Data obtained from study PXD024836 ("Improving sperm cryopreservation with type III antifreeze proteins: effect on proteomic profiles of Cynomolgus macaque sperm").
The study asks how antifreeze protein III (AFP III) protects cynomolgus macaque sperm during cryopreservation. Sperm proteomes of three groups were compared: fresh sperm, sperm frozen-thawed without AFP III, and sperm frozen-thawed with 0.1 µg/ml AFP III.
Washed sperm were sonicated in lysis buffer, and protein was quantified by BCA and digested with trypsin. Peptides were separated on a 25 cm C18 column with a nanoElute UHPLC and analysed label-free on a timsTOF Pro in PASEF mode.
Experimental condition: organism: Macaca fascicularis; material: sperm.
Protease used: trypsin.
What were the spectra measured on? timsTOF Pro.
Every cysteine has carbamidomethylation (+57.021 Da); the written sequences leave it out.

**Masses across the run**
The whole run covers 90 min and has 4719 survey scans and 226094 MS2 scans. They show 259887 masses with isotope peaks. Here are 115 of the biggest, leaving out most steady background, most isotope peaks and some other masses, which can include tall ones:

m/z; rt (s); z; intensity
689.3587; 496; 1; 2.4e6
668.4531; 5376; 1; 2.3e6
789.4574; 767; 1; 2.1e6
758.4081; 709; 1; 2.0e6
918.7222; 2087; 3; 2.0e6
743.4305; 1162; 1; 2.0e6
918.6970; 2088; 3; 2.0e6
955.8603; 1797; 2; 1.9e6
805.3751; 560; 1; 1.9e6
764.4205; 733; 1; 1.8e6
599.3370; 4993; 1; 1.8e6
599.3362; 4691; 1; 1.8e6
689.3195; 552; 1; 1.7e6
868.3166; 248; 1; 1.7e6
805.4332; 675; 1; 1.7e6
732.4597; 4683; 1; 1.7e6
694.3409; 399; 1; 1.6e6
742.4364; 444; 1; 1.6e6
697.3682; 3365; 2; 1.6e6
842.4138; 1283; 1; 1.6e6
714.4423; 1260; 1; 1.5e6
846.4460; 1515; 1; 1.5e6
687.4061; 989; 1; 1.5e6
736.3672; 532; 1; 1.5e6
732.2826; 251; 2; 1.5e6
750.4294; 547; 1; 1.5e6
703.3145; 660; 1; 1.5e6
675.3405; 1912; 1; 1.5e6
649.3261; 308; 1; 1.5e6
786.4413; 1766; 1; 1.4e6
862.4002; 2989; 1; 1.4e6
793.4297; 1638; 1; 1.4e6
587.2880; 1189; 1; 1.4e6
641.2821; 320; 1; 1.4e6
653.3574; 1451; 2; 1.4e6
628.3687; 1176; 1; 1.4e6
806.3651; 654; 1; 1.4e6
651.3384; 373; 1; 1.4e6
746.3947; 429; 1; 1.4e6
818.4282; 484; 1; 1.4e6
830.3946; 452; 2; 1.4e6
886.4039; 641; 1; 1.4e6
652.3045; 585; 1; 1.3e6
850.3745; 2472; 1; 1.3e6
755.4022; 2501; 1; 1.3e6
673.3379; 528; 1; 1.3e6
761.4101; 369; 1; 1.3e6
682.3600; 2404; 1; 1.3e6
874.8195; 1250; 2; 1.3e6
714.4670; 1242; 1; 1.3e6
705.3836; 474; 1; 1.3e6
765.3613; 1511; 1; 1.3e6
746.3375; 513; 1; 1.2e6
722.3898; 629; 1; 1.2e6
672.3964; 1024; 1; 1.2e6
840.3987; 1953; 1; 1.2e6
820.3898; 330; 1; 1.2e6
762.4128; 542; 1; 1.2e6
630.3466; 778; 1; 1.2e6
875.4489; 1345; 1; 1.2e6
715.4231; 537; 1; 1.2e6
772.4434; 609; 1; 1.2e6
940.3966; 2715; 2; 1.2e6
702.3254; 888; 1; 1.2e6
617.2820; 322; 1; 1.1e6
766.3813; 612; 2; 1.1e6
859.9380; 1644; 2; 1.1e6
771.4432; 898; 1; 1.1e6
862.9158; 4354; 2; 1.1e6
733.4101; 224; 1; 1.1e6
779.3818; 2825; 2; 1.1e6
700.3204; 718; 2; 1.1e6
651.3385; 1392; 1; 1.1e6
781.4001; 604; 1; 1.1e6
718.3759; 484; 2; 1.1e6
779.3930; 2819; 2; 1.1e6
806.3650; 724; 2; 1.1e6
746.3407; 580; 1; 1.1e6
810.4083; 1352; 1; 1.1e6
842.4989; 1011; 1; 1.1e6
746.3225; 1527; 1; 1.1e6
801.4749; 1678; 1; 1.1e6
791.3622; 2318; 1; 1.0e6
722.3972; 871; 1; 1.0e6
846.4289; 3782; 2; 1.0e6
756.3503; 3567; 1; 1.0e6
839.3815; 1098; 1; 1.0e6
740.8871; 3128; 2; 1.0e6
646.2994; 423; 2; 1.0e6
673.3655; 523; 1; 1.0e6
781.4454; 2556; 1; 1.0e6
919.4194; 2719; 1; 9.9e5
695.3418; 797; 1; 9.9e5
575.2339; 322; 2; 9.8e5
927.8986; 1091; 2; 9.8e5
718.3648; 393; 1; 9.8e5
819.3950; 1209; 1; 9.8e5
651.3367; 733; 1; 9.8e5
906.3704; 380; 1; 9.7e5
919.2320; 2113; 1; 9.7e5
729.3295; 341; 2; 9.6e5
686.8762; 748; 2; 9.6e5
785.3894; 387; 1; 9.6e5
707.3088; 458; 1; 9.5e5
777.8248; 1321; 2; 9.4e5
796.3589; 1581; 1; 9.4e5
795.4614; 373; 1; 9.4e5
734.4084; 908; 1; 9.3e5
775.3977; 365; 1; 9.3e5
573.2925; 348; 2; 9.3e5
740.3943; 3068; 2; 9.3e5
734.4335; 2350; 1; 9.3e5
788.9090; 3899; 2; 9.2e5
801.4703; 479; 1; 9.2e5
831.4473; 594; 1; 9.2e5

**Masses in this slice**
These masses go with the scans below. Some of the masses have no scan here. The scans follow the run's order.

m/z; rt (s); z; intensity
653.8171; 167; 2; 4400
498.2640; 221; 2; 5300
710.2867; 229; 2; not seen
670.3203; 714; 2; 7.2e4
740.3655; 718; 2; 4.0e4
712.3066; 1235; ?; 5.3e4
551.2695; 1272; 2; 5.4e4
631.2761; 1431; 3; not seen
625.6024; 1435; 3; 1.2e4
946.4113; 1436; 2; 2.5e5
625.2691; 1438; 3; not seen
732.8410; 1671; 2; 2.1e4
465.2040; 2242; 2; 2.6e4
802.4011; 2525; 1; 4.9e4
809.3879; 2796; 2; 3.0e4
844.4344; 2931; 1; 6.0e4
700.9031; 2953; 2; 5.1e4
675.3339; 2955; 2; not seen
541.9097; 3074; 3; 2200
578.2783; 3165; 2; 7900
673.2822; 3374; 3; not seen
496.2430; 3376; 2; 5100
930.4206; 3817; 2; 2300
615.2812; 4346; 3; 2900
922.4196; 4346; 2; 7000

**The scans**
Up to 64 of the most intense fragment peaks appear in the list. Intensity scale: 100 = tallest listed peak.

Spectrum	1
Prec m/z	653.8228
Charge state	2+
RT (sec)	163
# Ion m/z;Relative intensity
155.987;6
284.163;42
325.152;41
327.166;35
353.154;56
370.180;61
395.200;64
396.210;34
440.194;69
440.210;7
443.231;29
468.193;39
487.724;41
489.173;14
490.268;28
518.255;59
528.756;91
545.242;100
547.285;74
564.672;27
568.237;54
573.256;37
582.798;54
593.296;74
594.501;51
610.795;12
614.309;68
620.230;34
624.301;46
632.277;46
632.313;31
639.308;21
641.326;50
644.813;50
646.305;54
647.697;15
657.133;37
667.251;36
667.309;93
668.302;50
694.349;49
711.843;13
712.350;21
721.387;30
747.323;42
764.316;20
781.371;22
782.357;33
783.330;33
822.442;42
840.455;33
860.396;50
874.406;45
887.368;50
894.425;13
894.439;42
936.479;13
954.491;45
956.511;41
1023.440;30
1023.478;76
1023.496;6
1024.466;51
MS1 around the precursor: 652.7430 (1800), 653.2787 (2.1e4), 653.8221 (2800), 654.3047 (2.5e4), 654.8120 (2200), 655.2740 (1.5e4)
Proposed peptides:
1) SGAHNTVNIEHK (confident, 99%)
Fragment annotation:
ion	m/z
b7	667.309
b10	1023.478
y3-18	395.200
b4	353.154
b6	568.237
precursor-18^2	644.813
y8	954.491
y7-18	822.442
b9	894.439
b7-18^2	325.152
y7	840.455
y6-18	721.387
b8-17	764.316
y8-18	936.479

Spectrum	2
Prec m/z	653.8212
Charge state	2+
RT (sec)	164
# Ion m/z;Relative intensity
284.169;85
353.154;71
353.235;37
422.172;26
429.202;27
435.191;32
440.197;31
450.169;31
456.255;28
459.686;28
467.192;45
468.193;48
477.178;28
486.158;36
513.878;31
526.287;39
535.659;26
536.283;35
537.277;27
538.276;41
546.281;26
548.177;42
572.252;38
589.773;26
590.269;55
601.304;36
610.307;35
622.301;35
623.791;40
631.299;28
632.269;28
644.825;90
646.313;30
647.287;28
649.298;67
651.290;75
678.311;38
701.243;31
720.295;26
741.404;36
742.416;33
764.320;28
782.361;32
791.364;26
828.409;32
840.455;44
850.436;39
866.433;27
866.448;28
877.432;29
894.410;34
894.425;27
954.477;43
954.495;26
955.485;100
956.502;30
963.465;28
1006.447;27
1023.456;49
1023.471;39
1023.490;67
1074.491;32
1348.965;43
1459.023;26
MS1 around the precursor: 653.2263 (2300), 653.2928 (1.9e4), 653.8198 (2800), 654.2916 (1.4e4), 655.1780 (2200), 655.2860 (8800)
The same precursor as scan 1 and at about the same time. Recurring here: scan 1's b4, b9, b10, y7 and y8.
Proposed peptides:
1) SGAHNTVNIEHK (probable, 85%)
2) something else (unlikely, 15%)
Fragment annotation:
ion	m/z
precursor-18^2	644.825
y2	284.169
b4	353.154
b7-18	649.298
b10	1023.490
b5	467.192
y7	840.455
y4	526.287
b11-17^2	572.252
y11-18^2	601.304
y11^2	610.307
b5-17	450.169
b8-17	764.320
a9	866.448
y9-18^2	537.277
b10-17	1006.447
b9	894.425
y8	954.495
y9^2	546.281

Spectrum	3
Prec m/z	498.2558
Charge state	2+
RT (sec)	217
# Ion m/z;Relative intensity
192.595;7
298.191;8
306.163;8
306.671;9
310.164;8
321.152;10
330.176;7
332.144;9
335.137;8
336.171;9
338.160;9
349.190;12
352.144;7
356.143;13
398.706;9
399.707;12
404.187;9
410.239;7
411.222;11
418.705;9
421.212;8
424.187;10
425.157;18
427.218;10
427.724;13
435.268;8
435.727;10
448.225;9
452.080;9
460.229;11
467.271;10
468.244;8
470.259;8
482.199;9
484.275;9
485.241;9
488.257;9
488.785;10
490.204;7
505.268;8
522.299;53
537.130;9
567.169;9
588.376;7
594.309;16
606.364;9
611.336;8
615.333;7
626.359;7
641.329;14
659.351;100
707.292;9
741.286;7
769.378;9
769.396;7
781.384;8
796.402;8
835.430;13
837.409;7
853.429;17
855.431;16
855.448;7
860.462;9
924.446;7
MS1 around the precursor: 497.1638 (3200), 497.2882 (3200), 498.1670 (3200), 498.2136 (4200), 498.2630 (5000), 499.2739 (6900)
Proposed peptides:
1) AAGHHSLFR (confident, 99%)
Fragment annotation:
ion	m/z
y5	659.351
y4	522.299
y7	853.429
y7^2	427.218
y7-17^2	418.705
internal HSLF	485.241
y6^2	398.706
y6	796.402
y3	435.268
y4-17	505.268
y5^2	330.176

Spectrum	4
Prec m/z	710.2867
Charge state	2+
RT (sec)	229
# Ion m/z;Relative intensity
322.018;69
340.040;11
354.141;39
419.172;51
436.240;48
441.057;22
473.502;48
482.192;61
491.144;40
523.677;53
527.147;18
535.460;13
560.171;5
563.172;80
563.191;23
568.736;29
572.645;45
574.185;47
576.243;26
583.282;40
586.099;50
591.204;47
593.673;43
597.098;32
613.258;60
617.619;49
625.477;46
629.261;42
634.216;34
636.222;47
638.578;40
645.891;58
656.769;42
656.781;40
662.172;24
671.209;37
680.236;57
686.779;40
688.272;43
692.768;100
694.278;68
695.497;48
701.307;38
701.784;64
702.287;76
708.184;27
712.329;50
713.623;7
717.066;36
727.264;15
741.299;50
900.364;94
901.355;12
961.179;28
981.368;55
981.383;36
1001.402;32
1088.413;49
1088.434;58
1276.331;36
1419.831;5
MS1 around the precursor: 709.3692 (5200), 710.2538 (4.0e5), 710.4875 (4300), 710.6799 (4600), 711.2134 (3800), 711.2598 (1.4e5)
Proposed peptides:
1) GHHSTSDDSSAYR (likely, 75%)
2) something else (unlikely, 25%)
Fragment annotation:
ion	m/z
y8	900.364
precursor-17^2 isotope	702.287
precursor-17^2	701.784
y11^2	613.258
y10	1088.434
b4	419.172
y5	583.282
y9	1001.402

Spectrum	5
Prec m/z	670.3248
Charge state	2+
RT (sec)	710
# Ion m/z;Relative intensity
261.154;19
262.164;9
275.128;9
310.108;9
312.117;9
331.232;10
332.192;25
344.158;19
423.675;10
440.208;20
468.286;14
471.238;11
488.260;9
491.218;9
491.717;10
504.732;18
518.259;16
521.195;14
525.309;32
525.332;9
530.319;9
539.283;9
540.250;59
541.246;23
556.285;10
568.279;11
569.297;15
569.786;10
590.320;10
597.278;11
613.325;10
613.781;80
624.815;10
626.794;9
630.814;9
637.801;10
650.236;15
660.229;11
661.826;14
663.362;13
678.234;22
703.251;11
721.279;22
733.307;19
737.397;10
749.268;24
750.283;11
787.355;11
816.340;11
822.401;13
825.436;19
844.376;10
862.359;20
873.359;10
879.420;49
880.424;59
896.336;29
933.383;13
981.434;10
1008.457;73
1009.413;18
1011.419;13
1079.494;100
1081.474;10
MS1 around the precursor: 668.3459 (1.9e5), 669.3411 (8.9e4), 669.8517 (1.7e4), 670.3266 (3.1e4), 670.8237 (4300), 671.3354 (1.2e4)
Proposed peptides:
1) IFAEGCHGHLAK (confident, 99%)
Fragment annotation:
ion	m/z
y10	1079.494
y11^2	613.781
y9	1008.457
y10^2	540.250
y8	879.420
y5	525.309
b3	332.192
y8^2	440.208
b2	261.154
y9^2	504.732
b9	1009.413
b5	518.259
precursor-17^2	661.826
y4	468.286
y7	822.401
b11^2	597.278
y3	331.232

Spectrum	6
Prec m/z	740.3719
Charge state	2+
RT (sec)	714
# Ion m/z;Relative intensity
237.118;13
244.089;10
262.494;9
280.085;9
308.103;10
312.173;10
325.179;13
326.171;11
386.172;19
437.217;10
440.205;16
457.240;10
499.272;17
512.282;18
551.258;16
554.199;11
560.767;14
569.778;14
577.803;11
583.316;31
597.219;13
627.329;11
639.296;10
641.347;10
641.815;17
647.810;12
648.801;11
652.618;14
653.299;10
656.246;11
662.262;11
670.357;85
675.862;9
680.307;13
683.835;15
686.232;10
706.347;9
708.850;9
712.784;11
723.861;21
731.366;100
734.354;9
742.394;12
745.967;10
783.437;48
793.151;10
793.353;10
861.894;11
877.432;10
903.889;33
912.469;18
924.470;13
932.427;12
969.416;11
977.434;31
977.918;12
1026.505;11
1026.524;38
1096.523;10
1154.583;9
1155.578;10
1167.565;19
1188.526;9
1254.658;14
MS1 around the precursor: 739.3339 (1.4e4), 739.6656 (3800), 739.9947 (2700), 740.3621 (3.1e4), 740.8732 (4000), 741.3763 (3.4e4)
Proposed peptides:
1) EPVQNEISATHVR (confident, 99%)
Fragment annotation:
ion	m/z
precursor-18^2	731.366
y6	670.357
y7	783.437
y9	1026.524
y5	583.316
y4	512.282
y8	912.469
y10^2	577.803
b3	326.171
y11^2	627.329
y10 isotope	1155.578
b7-17	793.353
y12^2	675.862
y10	1154.583

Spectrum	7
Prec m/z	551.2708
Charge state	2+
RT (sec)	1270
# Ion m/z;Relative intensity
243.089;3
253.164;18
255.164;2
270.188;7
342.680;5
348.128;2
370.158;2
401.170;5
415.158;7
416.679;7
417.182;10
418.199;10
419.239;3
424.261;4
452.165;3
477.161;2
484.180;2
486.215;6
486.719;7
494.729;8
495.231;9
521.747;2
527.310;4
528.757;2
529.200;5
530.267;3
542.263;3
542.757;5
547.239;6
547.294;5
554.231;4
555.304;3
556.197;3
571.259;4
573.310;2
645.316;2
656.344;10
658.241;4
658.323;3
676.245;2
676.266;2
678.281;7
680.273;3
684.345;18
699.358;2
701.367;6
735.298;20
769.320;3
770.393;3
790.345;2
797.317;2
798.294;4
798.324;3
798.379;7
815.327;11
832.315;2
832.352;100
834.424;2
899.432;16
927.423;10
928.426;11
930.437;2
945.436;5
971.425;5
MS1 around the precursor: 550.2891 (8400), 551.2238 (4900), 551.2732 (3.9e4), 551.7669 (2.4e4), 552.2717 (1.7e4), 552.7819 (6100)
Proposed peptides:
1) IRPGMENER (confident, 99%)
Fragment annotation:
ion	m/z
y7	832.352
y6	735.298
b6	684.345
b2-17	253.164
a8	899.432
y7-17	815.327
b8 isotope	928.426
b8	927.423
a6	656.344
y3	418.199
y8^2 isotope	495.231
y8^2	494.729
b2	270.188
internal PGME	415.158
y5	678.281
y8-17^2 isotope	486.719
y7^2	416.679
b7	798.379
y4	547.239
y8-17^2	486.215
y8-17	971.425
y3-17	401.170
internal PGMEN	529.200
precursor-17^2	542.757
internal PGMENE	658.241
b4	424.261
b5	555.304
precursor-18^2	542.263

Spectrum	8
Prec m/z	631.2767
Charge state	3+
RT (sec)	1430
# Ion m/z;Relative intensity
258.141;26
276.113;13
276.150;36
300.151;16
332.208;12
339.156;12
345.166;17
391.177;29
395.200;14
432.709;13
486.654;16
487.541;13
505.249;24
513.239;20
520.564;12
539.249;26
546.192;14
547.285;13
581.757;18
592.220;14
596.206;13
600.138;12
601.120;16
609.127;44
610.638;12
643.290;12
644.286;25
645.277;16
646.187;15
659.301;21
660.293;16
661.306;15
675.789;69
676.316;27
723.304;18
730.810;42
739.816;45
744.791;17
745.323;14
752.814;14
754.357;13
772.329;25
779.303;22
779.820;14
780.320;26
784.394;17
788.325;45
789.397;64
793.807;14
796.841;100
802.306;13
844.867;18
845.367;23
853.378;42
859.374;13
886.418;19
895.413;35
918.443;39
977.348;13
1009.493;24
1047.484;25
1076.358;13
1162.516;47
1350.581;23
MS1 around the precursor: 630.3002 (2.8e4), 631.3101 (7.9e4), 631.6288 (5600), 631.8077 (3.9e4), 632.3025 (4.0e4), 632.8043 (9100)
Proposed peptides:
1) DAINQGMDEELERDEK (confident, 99%)
Fragment annotation:
ion	m/z
y13^2	796.841
y11^2	675.789
y6	789.397
y9	1162.516
y13-17^2	788.325
y12^2	739.816
y14^2	853.378
y12-18^2	730.810
y7	918.443
y2	276.150
y3	391.177
y5	676.316
y2-18	258.141
y8	1047.484
y11	1350.581
y14-17^2 isotope	845.367
y5-17	659.301
y9^2	581.757
y14-17^2	844.867
b3	300.151
y6^2	395.200
y4	547.285

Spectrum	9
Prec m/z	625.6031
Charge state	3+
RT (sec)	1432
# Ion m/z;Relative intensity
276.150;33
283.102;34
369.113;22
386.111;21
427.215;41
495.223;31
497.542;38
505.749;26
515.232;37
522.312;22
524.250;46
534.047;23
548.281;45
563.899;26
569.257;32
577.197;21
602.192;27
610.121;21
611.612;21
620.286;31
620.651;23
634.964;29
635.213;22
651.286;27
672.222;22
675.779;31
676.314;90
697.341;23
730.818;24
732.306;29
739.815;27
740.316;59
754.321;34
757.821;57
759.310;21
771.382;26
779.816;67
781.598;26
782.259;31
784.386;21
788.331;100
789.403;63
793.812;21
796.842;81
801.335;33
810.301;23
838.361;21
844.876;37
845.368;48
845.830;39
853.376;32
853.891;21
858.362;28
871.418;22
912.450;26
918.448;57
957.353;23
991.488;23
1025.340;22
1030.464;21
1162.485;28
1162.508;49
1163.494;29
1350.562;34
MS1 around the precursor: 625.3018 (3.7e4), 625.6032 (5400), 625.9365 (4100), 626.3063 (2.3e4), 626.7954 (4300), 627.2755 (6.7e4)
Proposed peptides: unidentified

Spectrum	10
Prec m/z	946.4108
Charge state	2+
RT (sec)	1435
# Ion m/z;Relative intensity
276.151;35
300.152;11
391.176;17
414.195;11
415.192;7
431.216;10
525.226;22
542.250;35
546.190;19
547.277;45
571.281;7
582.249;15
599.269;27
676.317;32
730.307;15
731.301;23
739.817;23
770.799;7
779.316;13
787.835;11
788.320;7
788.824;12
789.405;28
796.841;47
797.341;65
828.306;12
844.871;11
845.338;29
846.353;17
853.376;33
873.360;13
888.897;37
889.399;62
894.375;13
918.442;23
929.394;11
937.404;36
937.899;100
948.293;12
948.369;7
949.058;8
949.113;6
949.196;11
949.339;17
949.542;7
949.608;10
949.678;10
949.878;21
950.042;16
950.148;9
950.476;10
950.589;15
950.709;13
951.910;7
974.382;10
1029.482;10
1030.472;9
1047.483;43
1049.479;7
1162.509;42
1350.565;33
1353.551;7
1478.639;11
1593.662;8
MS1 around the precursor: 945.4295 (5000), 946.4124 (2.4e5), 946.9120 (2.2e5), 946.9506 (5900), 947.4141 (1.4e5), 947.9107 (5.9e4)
Same neutral mass as scan 8, at another charge and at about the same time. The peaks in common include scan 8's y6, y7, y8, y9, y11, y12^2, y13^2 and y14^2.
Proposed peptides:
1) DAINQGMDEELERDEK (confident, 99%)
Fragment annotation:
ion	m/z
precursor-17^2	937.899
y13^2 isotope	797.341
y15^2 isotope	889.399
y13^2	796.841
y4	547.277
y8	1047.483
y9	1162.509
y15^2	888.897
precursor-18^2	937.404
b5	542.250
y2	276.151
y14^2	853.376
y11	1350.565
y5	676.317
b8	845.338
y6	789.405
b6	599.269
y7	918.442
y12^2	739.817
y12-17^2	731.301
b5-17	525.226
y3	391.176
b7	730.307
b6-17	582.249
b15^2	873.360
b8-17	828.306
y13-17^2 isotope	788.824
b4	414.195
b3	300.152
y13-18^2	787.835
y12	1478.639
y14-17^2	844.871
b9	974.382
y8-18	1029.482
y8-17	1030.472
y13-17^2	788.320

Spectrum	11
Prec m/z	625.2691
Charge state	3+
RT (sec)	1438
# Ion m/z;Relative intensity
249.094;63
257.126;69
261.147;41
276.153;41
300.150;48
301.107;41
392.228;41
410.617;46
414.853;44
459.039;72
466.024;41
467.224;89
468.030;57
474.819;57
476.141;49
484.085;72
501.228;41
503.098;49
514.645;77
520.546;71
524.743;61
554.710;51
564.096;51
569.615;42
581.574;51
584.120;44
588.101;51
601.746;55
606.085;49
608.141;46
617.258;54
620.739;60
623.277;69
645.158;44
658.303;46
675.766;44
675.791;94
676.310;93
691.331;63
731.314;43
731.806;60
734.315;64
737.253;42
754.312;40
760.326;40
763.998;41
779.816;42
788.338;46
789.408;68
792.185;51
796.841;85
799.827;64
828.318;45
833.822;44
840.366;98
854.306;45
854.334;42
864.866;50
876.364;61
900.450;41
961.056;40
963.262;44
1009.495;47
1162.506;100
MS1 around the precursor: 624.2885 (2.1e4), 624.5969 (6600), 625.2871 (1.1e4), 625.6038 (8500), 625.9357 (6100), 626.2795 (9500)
Proposed peptides:
1) D[-18.0106]AINQGMDEELERDEK (possible, 40%)
2) something else (possible, 60%)
Fragment annotation:
ion	m/z
y9	1162.506
y11^2	675.791
y5	676.310
y13^2	796.841
y6	789.408
b14^2	799.827
y13-17^2	788.338
y5-18	658.303
y12-17^2	731.314
y2	276.153
y7-18	900.450

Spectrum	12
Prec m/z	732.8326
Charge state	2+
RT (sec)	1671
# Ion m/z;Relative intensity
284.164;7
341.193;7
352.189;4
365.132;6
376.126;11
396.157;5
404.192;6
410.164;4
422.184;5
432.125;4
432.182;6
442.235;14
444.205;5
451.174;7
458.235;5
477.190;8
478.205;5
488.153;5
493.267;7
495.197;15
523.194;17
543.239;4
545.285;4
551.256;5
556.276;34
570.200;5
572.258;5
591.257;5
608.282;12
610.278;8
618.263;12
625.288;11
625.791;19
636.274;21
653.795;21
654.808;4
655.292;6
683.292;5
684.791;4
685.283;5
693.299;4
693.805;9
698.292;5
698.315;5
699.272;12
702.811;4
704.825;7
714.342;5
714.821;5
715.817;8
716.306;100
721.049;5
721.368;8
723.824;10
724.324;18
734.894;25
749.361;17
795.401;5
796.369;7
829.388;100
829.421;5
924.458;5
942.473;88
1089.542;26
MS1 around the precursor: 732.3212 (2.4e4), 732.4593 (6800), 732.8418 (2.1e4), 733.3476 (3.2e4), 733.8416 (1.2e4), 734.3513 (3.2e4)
Proposed peptides:
1) GTGCFLLCNTGHK (confident, 99%)
Fragment annotation:
ion	m/z
y6	716.306
y7	829.388
y8	942.473
y5	556.276
y9	1089.542
y11^2	653.795
b6	636.274
precursor-17^2	724.324
b7	749.361
b5	523.194
a5	495.197
y4	442.235
a6	608.282
y6-17	699.272
b6-18	618.263
y10^2	625.288
b4	376.126
precursor-18^2	723.824
a7	721.368
y2	284.164
y3	341.193
y6-18	698.292
internal GCFL	478.205
y8-18	924.458
y9^2	545.285

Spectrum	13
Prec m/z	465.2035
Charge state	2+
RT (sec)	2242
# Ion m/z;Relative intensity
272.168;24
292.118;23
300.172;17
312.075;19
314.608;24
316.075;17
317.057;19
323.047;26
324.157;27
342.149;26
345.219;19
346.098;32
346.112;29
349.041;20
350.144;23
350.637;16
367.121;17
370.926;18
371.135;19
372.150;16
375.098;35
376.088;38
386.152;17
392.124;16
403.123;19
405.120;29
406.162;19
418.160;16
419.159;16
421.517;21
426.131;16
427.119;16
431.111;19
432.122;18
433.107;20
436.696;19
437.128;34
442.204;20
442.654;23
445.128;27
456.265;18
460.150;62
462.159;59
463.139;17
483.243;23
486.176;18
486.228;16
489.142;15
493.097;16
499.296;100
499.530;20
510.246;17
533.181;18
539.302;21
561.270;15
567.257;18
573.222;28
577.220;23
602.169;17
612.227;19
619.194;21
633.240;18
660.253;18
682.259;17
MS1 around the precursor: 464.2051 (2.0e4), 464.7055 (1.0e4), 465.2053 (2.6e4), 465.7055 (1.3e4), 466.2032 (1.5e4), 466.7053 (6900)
Proposed peptides: no reliable match

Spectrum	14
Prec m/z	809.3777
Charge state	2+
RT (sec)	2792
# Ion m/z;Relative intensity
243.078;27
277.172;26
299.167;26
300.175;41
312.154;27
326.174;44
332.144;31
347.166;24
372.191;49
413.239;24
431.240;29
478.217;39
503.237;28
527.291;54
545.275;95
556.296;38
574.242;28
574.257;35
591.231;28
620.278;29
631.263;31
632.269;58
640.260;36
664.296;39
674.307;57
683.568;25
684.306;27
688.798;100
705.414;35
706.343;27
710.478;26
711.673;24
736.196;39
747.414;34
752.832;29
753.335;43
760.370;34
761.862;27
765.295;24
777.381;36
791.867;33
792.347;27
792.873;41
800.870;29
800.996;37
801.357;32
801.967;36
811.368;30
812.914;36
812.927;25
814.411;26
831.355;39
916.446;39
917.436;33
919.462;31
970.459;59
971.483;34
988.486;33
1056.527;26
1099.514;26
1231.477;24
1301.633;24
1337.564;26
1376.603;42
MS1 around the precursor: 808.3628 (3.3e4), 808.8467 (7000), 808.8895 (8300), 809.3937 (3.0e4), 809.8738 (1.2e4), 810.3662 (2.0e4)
Proposed peptides:
1) IQEMEAELENFHK (confident, 99%)
Fragment annotation:
ion	m/z
y11^2	688.798
y4	545.275
y8-17	970.459
y5	674.307
y12^2 isotope	753.335
y11	1376.603
b7	831.355
y7	916.446
b5	631.263
y12^2	752.832
y3	431.240
precursor-17^2	800.870
b6-18	684.306
y9-17	1099.514

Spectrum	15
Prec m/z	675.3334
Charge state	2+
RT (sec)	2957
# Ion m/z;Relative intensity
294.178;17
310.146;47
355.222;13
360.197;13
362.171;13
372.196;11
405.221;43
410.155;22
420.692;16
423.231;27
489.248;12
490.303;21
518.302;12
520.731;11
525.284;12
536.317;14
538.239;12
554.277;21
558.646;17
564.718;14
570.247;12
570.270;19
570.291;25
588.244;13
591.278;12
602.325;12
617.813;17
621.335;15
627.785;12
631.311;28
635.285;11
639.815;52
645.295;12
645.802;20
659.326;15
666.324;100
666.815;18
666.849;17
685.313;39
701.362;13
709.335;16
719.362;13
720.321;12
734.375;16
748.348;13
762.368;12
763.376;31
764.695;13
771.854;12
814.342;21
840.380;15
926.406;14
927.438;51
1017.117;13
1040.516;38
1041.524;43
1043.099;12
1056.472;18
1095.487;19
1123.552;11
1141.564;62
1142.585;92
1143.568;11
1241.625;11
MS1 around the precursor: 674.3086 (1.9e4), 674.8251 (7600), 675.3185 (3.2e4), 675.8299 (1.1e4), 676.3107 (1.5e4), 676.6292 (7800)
Proposed peptides:
1) AHTLLEDFEFK (confident, 99%)
Fragment annotation:
ion	m/z
precursor-18^2	666.324
y9	1141.564
y10^2	639.815
y7	927.438
b3	310.146
b4-18	405.221
y8 isotope	1041.524
y5	685.313
y8	1040.516
b4	423.231
y4	570.291
precursor-17^2	666.815
y2	294.178
b5	536.317
b5-18	518.302
b7-18	762.368
y9-18	1123.552

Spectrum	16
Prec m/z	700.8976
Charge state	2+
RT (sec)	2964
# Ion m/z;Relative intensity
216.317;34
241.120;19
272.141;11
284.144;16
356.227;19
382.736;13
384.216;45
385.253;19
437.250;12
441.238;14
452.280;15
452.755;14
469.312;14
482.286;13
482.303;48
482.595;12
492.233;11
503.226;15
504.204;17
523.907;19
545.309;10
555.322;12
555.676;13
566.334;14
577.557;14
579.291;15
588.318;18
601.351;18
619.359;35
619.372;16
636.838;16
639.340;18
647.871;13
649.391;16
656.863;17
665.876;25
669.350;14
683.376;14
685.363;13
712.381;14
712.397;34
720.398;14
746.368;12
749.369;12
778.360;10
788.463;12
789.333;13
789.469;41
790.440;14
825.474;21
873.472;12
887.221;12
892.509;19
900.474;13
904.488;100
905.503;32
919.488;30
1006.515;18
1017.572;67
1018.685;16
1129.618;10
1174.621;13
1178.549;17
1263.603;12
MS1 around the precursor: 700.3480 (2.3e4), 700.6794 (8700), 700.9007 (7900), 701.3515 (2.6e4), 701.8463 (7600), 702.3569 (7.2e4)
Proposed peptides:
1) AQALLDGLHPLPR (confident, 99%)
Fragment annotation:
ion	m/z
y8	904.488
y9	1017.572
y4	482.303
b4	384.216
y7	789.469
b9	919.488
a4	356.227
y3	385.253
y11^2	601.351
y12-17^2	656.863
y5	619.372
b7	669.350
y8^2	452.755
b11	1129.618

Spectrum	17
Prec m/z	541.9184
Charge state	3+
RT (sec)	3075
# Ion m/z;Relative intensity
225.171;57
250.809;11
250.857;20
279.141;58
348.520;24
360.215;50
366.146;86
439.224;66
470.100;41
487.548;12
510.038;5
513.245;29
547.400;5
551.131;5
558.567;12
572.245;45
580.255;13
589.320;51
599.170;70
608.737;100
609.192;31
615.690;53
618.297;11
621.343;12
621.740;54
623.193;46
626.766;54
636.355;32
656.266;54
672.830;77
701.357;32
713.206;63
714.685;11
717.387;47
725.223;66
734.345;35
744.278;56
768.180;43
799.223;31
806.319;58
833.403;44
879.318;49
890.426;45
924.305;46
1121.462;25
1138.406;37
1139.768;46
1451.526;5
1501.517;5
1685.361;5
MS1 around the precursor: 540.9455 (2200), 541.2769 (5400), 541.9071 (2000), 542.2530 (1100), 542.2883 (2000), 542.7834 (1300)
Proposed peptides: unknown

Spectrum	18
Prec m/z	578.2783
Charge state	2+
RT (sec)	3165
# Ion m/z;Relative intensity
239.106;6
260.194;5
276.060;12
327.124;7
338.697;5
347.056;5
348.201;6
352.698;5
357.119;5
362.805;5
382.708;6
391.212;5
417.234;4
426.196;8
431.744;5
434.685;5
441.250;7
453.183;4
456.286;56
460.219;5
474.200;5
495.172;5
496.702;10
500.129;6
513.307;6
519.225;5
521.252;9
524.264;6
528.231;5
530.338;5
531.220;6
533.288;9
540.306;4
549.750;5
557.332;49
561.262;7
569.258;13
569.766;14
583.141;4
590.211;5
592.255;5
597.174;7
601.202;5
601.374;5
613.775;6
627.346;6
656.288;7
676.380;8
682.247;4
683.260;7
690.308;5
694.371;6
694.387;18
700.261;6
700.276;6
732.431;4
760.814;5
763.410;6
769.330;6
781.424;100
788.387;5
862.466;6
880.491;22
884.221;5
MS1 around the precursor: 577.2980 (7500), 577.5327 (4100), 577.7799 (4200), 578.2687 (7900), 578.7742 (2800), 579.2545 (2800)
Proposed peptides:
1) DCVSHTPALR (confident, 99%)
Fragment annotation:
ion	m/z
y7	781.424
y4	456.286
y5	557.332
y8	880.491
y6	694.387
precursor-17^2	569.766
precursor-18^2	569.258
b2	276.060
y6-18	676.380
y7-17^2	382.708
y8-18	862.466
b6	700.276
y7-18	763.410
b3-18	357.119
b8^2	434.685
y7^2	391.212
y8-18^2	431.744
y6-18^2	338.697
y5-17	540.306
b6-18	682.247

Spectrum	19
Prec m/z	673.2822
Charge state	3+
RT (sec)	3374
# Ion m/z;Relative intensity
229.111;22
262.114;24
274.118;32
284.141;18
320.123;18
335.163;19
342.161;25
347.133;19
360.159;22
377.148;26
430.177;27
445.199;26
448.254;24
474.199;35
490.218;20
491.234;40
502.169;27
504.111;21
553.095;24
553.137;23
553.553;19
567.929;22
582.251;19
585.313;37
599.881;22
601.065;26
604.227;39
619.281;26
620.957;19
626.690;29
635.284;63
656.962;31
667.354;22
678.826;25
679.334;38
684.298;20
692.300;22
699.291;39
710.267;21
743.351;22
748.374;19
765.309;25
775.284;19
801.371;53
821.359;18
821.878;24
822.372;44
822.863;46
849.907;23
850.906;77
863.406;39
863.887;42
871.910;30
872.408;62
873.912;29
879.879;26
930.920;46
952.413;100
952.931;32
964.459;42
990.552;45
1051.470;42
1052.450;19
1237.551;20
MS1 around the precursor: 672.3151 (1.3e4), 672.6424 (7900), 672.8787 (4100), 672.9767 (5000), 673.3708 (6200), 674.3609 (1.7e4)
Proposed peptides:
1) FNDIMCWSTDYHLGMK (confident, 99%)
Fragment annotation:
ion	m/z
y8	964.459
y9	1051.470
y7	863.406
b5-17	604.227
y11^2	699.291
y5	585.313
b3	377.148
y10^2	619.281
b2	262.114
y4	448.254
b4	490.218
y10	1237.551
y6	748.374
y13^2	821.359

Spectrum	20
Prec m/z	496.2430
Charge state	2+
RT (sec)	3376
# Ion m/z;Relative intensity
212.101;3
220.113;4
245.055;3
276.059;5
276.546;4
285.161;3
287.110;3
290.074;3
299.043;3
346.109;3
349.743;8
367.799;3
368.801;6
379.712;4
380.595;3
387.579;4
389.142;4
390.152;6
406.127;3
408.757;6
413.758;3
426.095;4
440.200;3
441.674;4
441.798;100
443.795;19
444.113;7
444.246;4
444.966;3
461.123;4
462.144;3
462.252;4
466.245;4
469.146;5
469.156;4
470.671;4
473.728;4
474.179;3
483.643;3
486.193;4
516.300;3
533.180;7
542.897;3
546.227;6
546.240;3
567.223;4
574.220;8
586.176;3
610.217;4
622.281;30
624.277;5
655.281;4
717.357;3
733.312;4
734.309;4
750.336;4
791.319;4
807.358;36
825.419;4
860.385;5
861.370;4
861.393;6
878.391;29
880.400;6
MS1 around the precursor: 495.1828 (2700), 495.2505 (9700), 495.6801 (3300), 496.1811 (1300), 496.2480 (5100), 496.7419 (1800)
Proposed peptides:
1) LAGQCDLSK (confident, 99%)
Fragment annotation:
ion	m/z
y7	807.358
y5	622.281
y8	878.391
y8-18 isotope	861.393
y8-18	860.385
y4	462.252
y6-17	733.312
internal CDL	389.142
y8-17	861.370
y6	750.336

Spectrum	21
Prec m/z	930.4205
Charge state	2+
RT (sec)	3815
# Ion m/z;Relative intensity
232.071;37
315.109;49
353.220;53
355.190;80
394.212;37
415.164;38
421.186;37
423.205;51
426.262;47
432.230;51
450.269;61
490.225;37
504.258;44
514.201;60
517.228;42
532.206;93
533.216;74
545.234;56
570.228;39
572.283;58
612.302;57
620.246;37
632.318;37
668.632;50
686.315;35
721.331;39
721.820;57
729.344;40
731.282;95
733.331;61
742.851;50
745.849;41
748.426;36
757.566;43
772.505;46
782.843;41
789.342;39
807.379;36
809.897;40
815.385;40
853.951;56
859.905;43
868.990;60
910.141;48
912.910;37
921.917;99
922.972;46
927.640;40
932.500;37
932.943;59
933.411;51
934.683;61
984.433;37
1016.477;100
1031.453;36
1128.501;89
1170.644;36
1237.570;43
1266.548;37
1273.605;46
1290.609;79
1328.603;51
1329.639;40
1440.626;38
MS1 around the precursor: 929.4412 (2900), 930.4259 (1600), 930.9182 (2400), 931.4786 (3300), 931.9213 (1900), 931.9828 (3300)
Proposed peptides:
1) ACTAQSLGNLLDMM[+15.9949]YR (possible, 55%)
2) ACTAQSLGNLLDM[+15.9949]MYR (unlikely, 35%)
Fragment annotation, assuming the first:
ion	m/z
b10	1016.477
precursor-17^2	921.917
y5	731.282
b5	532.206
y9	1128.501
b5-18	514.201
y10-18^2	612.302
y11	1328.603
b3-18	315.109
b8	789.342
b2	232.071

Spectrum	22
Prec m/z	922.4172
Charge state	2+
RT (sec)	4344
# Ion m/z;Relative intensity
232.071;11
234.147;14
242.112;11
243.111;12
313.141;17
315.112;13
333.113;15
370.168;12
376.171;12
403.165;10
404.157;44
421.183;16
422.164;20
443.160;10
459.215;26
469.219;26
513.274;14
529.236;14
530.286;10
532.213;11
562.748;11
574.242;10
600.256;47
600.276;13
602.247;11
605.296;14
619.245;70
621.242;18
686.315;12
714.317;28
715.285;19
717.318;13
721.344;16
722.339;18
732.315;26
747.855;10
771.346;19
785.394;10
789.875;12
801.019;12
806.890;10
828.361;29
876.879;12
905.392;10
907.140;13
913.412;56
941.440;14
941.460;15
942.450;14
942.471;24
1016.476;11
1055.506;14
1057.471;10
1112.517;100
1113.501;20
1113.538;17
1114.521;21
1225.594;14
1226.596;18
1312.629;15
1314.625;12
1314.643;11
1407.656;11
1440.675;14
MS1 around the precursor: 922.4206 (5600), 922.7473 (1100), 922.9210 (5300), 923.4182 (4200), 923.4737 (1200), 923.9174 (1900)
Proposed peptides:
1) ACTAQSLGNLLDMMYR (confident, 99%)
Fragment annotation:
ion	m/z
y9	1112.517
b6	619.245
precursor-18^2	913.412
y4	600.256
b4	404.157
y6	828.361
b7-18	714.317
y3	469.219
y5	715.285
b8-18	771.346
y10 isotope	1226.596
y11	1312.629
y7	941.460
y10	1225.594
y12	1440.675
y8	1055.506
b3-18	315.112
b10	1016.476
b5	532.213
b2	232.071
y13-17^2	747.855
y14^2	806.890

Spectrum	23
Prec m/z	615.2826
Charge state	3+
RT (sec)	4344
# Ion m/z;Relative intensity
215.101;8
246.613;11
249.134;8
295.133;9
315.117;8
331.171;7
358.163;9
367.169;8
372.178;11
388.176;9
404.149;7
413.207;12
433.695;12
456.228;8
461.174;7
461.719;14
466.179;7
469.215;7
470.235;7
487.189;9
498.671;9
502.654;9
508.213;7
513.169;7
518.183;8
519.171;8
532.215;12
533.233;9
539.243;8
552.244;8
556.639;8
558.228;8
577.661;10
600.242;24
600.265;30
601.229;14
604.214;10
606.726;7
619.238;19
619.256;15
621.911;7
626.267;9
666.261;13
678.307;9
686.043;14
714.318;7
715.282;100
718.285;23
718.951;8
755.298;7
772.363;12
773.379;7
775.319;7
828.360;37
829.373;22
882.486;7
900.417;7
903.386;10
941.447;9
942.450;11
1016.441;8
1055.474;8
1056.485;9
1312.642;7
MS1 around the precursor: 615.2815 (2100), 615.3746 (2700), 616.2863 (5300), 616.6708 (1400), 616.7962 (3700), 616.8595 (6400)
The same neutral mass as scan 22, in a different charge state and at about the same time. Recurring here: that scan's b5, b6, y3, y4, y5, y6, y7 and y11.
Proposed peptides:
1) ACTAQSLGNLLDMMYR (probable, 90%)
Fragment annotation:
ion	m/z
y5	715.282
y6	828.360
y4	600.265
b6	619.256
b6-18	601.229
b5	532.215
b9	903.386
internal TAQS	388.176
y7	941.447
y8 isotope	1056.485
b3-18	315.117
y8	1055.474
y11	1312.642
b4	404.149
y3	469.215
internal CTAQ	461.174
b7-18	714.318

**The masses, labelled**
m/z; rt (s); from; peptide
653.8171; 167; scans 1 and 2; SGAHNTVNIEHK
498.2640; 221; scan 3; AAGHHSLFR
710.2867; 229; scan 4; GHHSTSDDSSAYR (uncertain)
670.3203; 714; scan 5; IFAEGCHGHLAK
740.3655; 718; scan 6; EPVQNEISATHVR
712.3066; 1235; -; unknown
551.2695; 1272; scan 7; IRPGMENER
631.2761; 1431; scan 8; DAINQGMDEELERDEK
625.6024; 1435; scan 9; unknown
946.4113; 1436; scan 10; DAINQGMDEELERDEK
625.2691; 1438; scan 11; D[-18.0106]AINQGMDEELERDEK (only a guess)
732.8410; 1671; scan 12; GTGCFLLCNTGHK
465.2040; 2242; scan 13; unknown
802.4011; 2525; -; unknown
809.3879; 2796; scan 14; IQEMEAELENFHK
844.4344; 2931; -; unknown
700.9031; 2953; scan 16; AQALLDGLHPLPR
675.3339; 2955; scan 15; AHTLLEDFEFK
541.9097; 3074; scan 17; unknown
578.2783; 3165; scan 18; DCVSHTPALR
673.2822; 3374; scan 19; FNDIMCWSTDYHLGMK
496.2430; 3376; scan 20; LAGQCDLSK
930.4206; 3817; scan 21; ACTAQSLGNLLDMM[+15.9949]YR (site uncertain)
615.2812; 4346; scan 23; ACTAQSLGNLLDMMYR
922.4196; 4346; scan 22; ACTAQSLGNLLDMMYR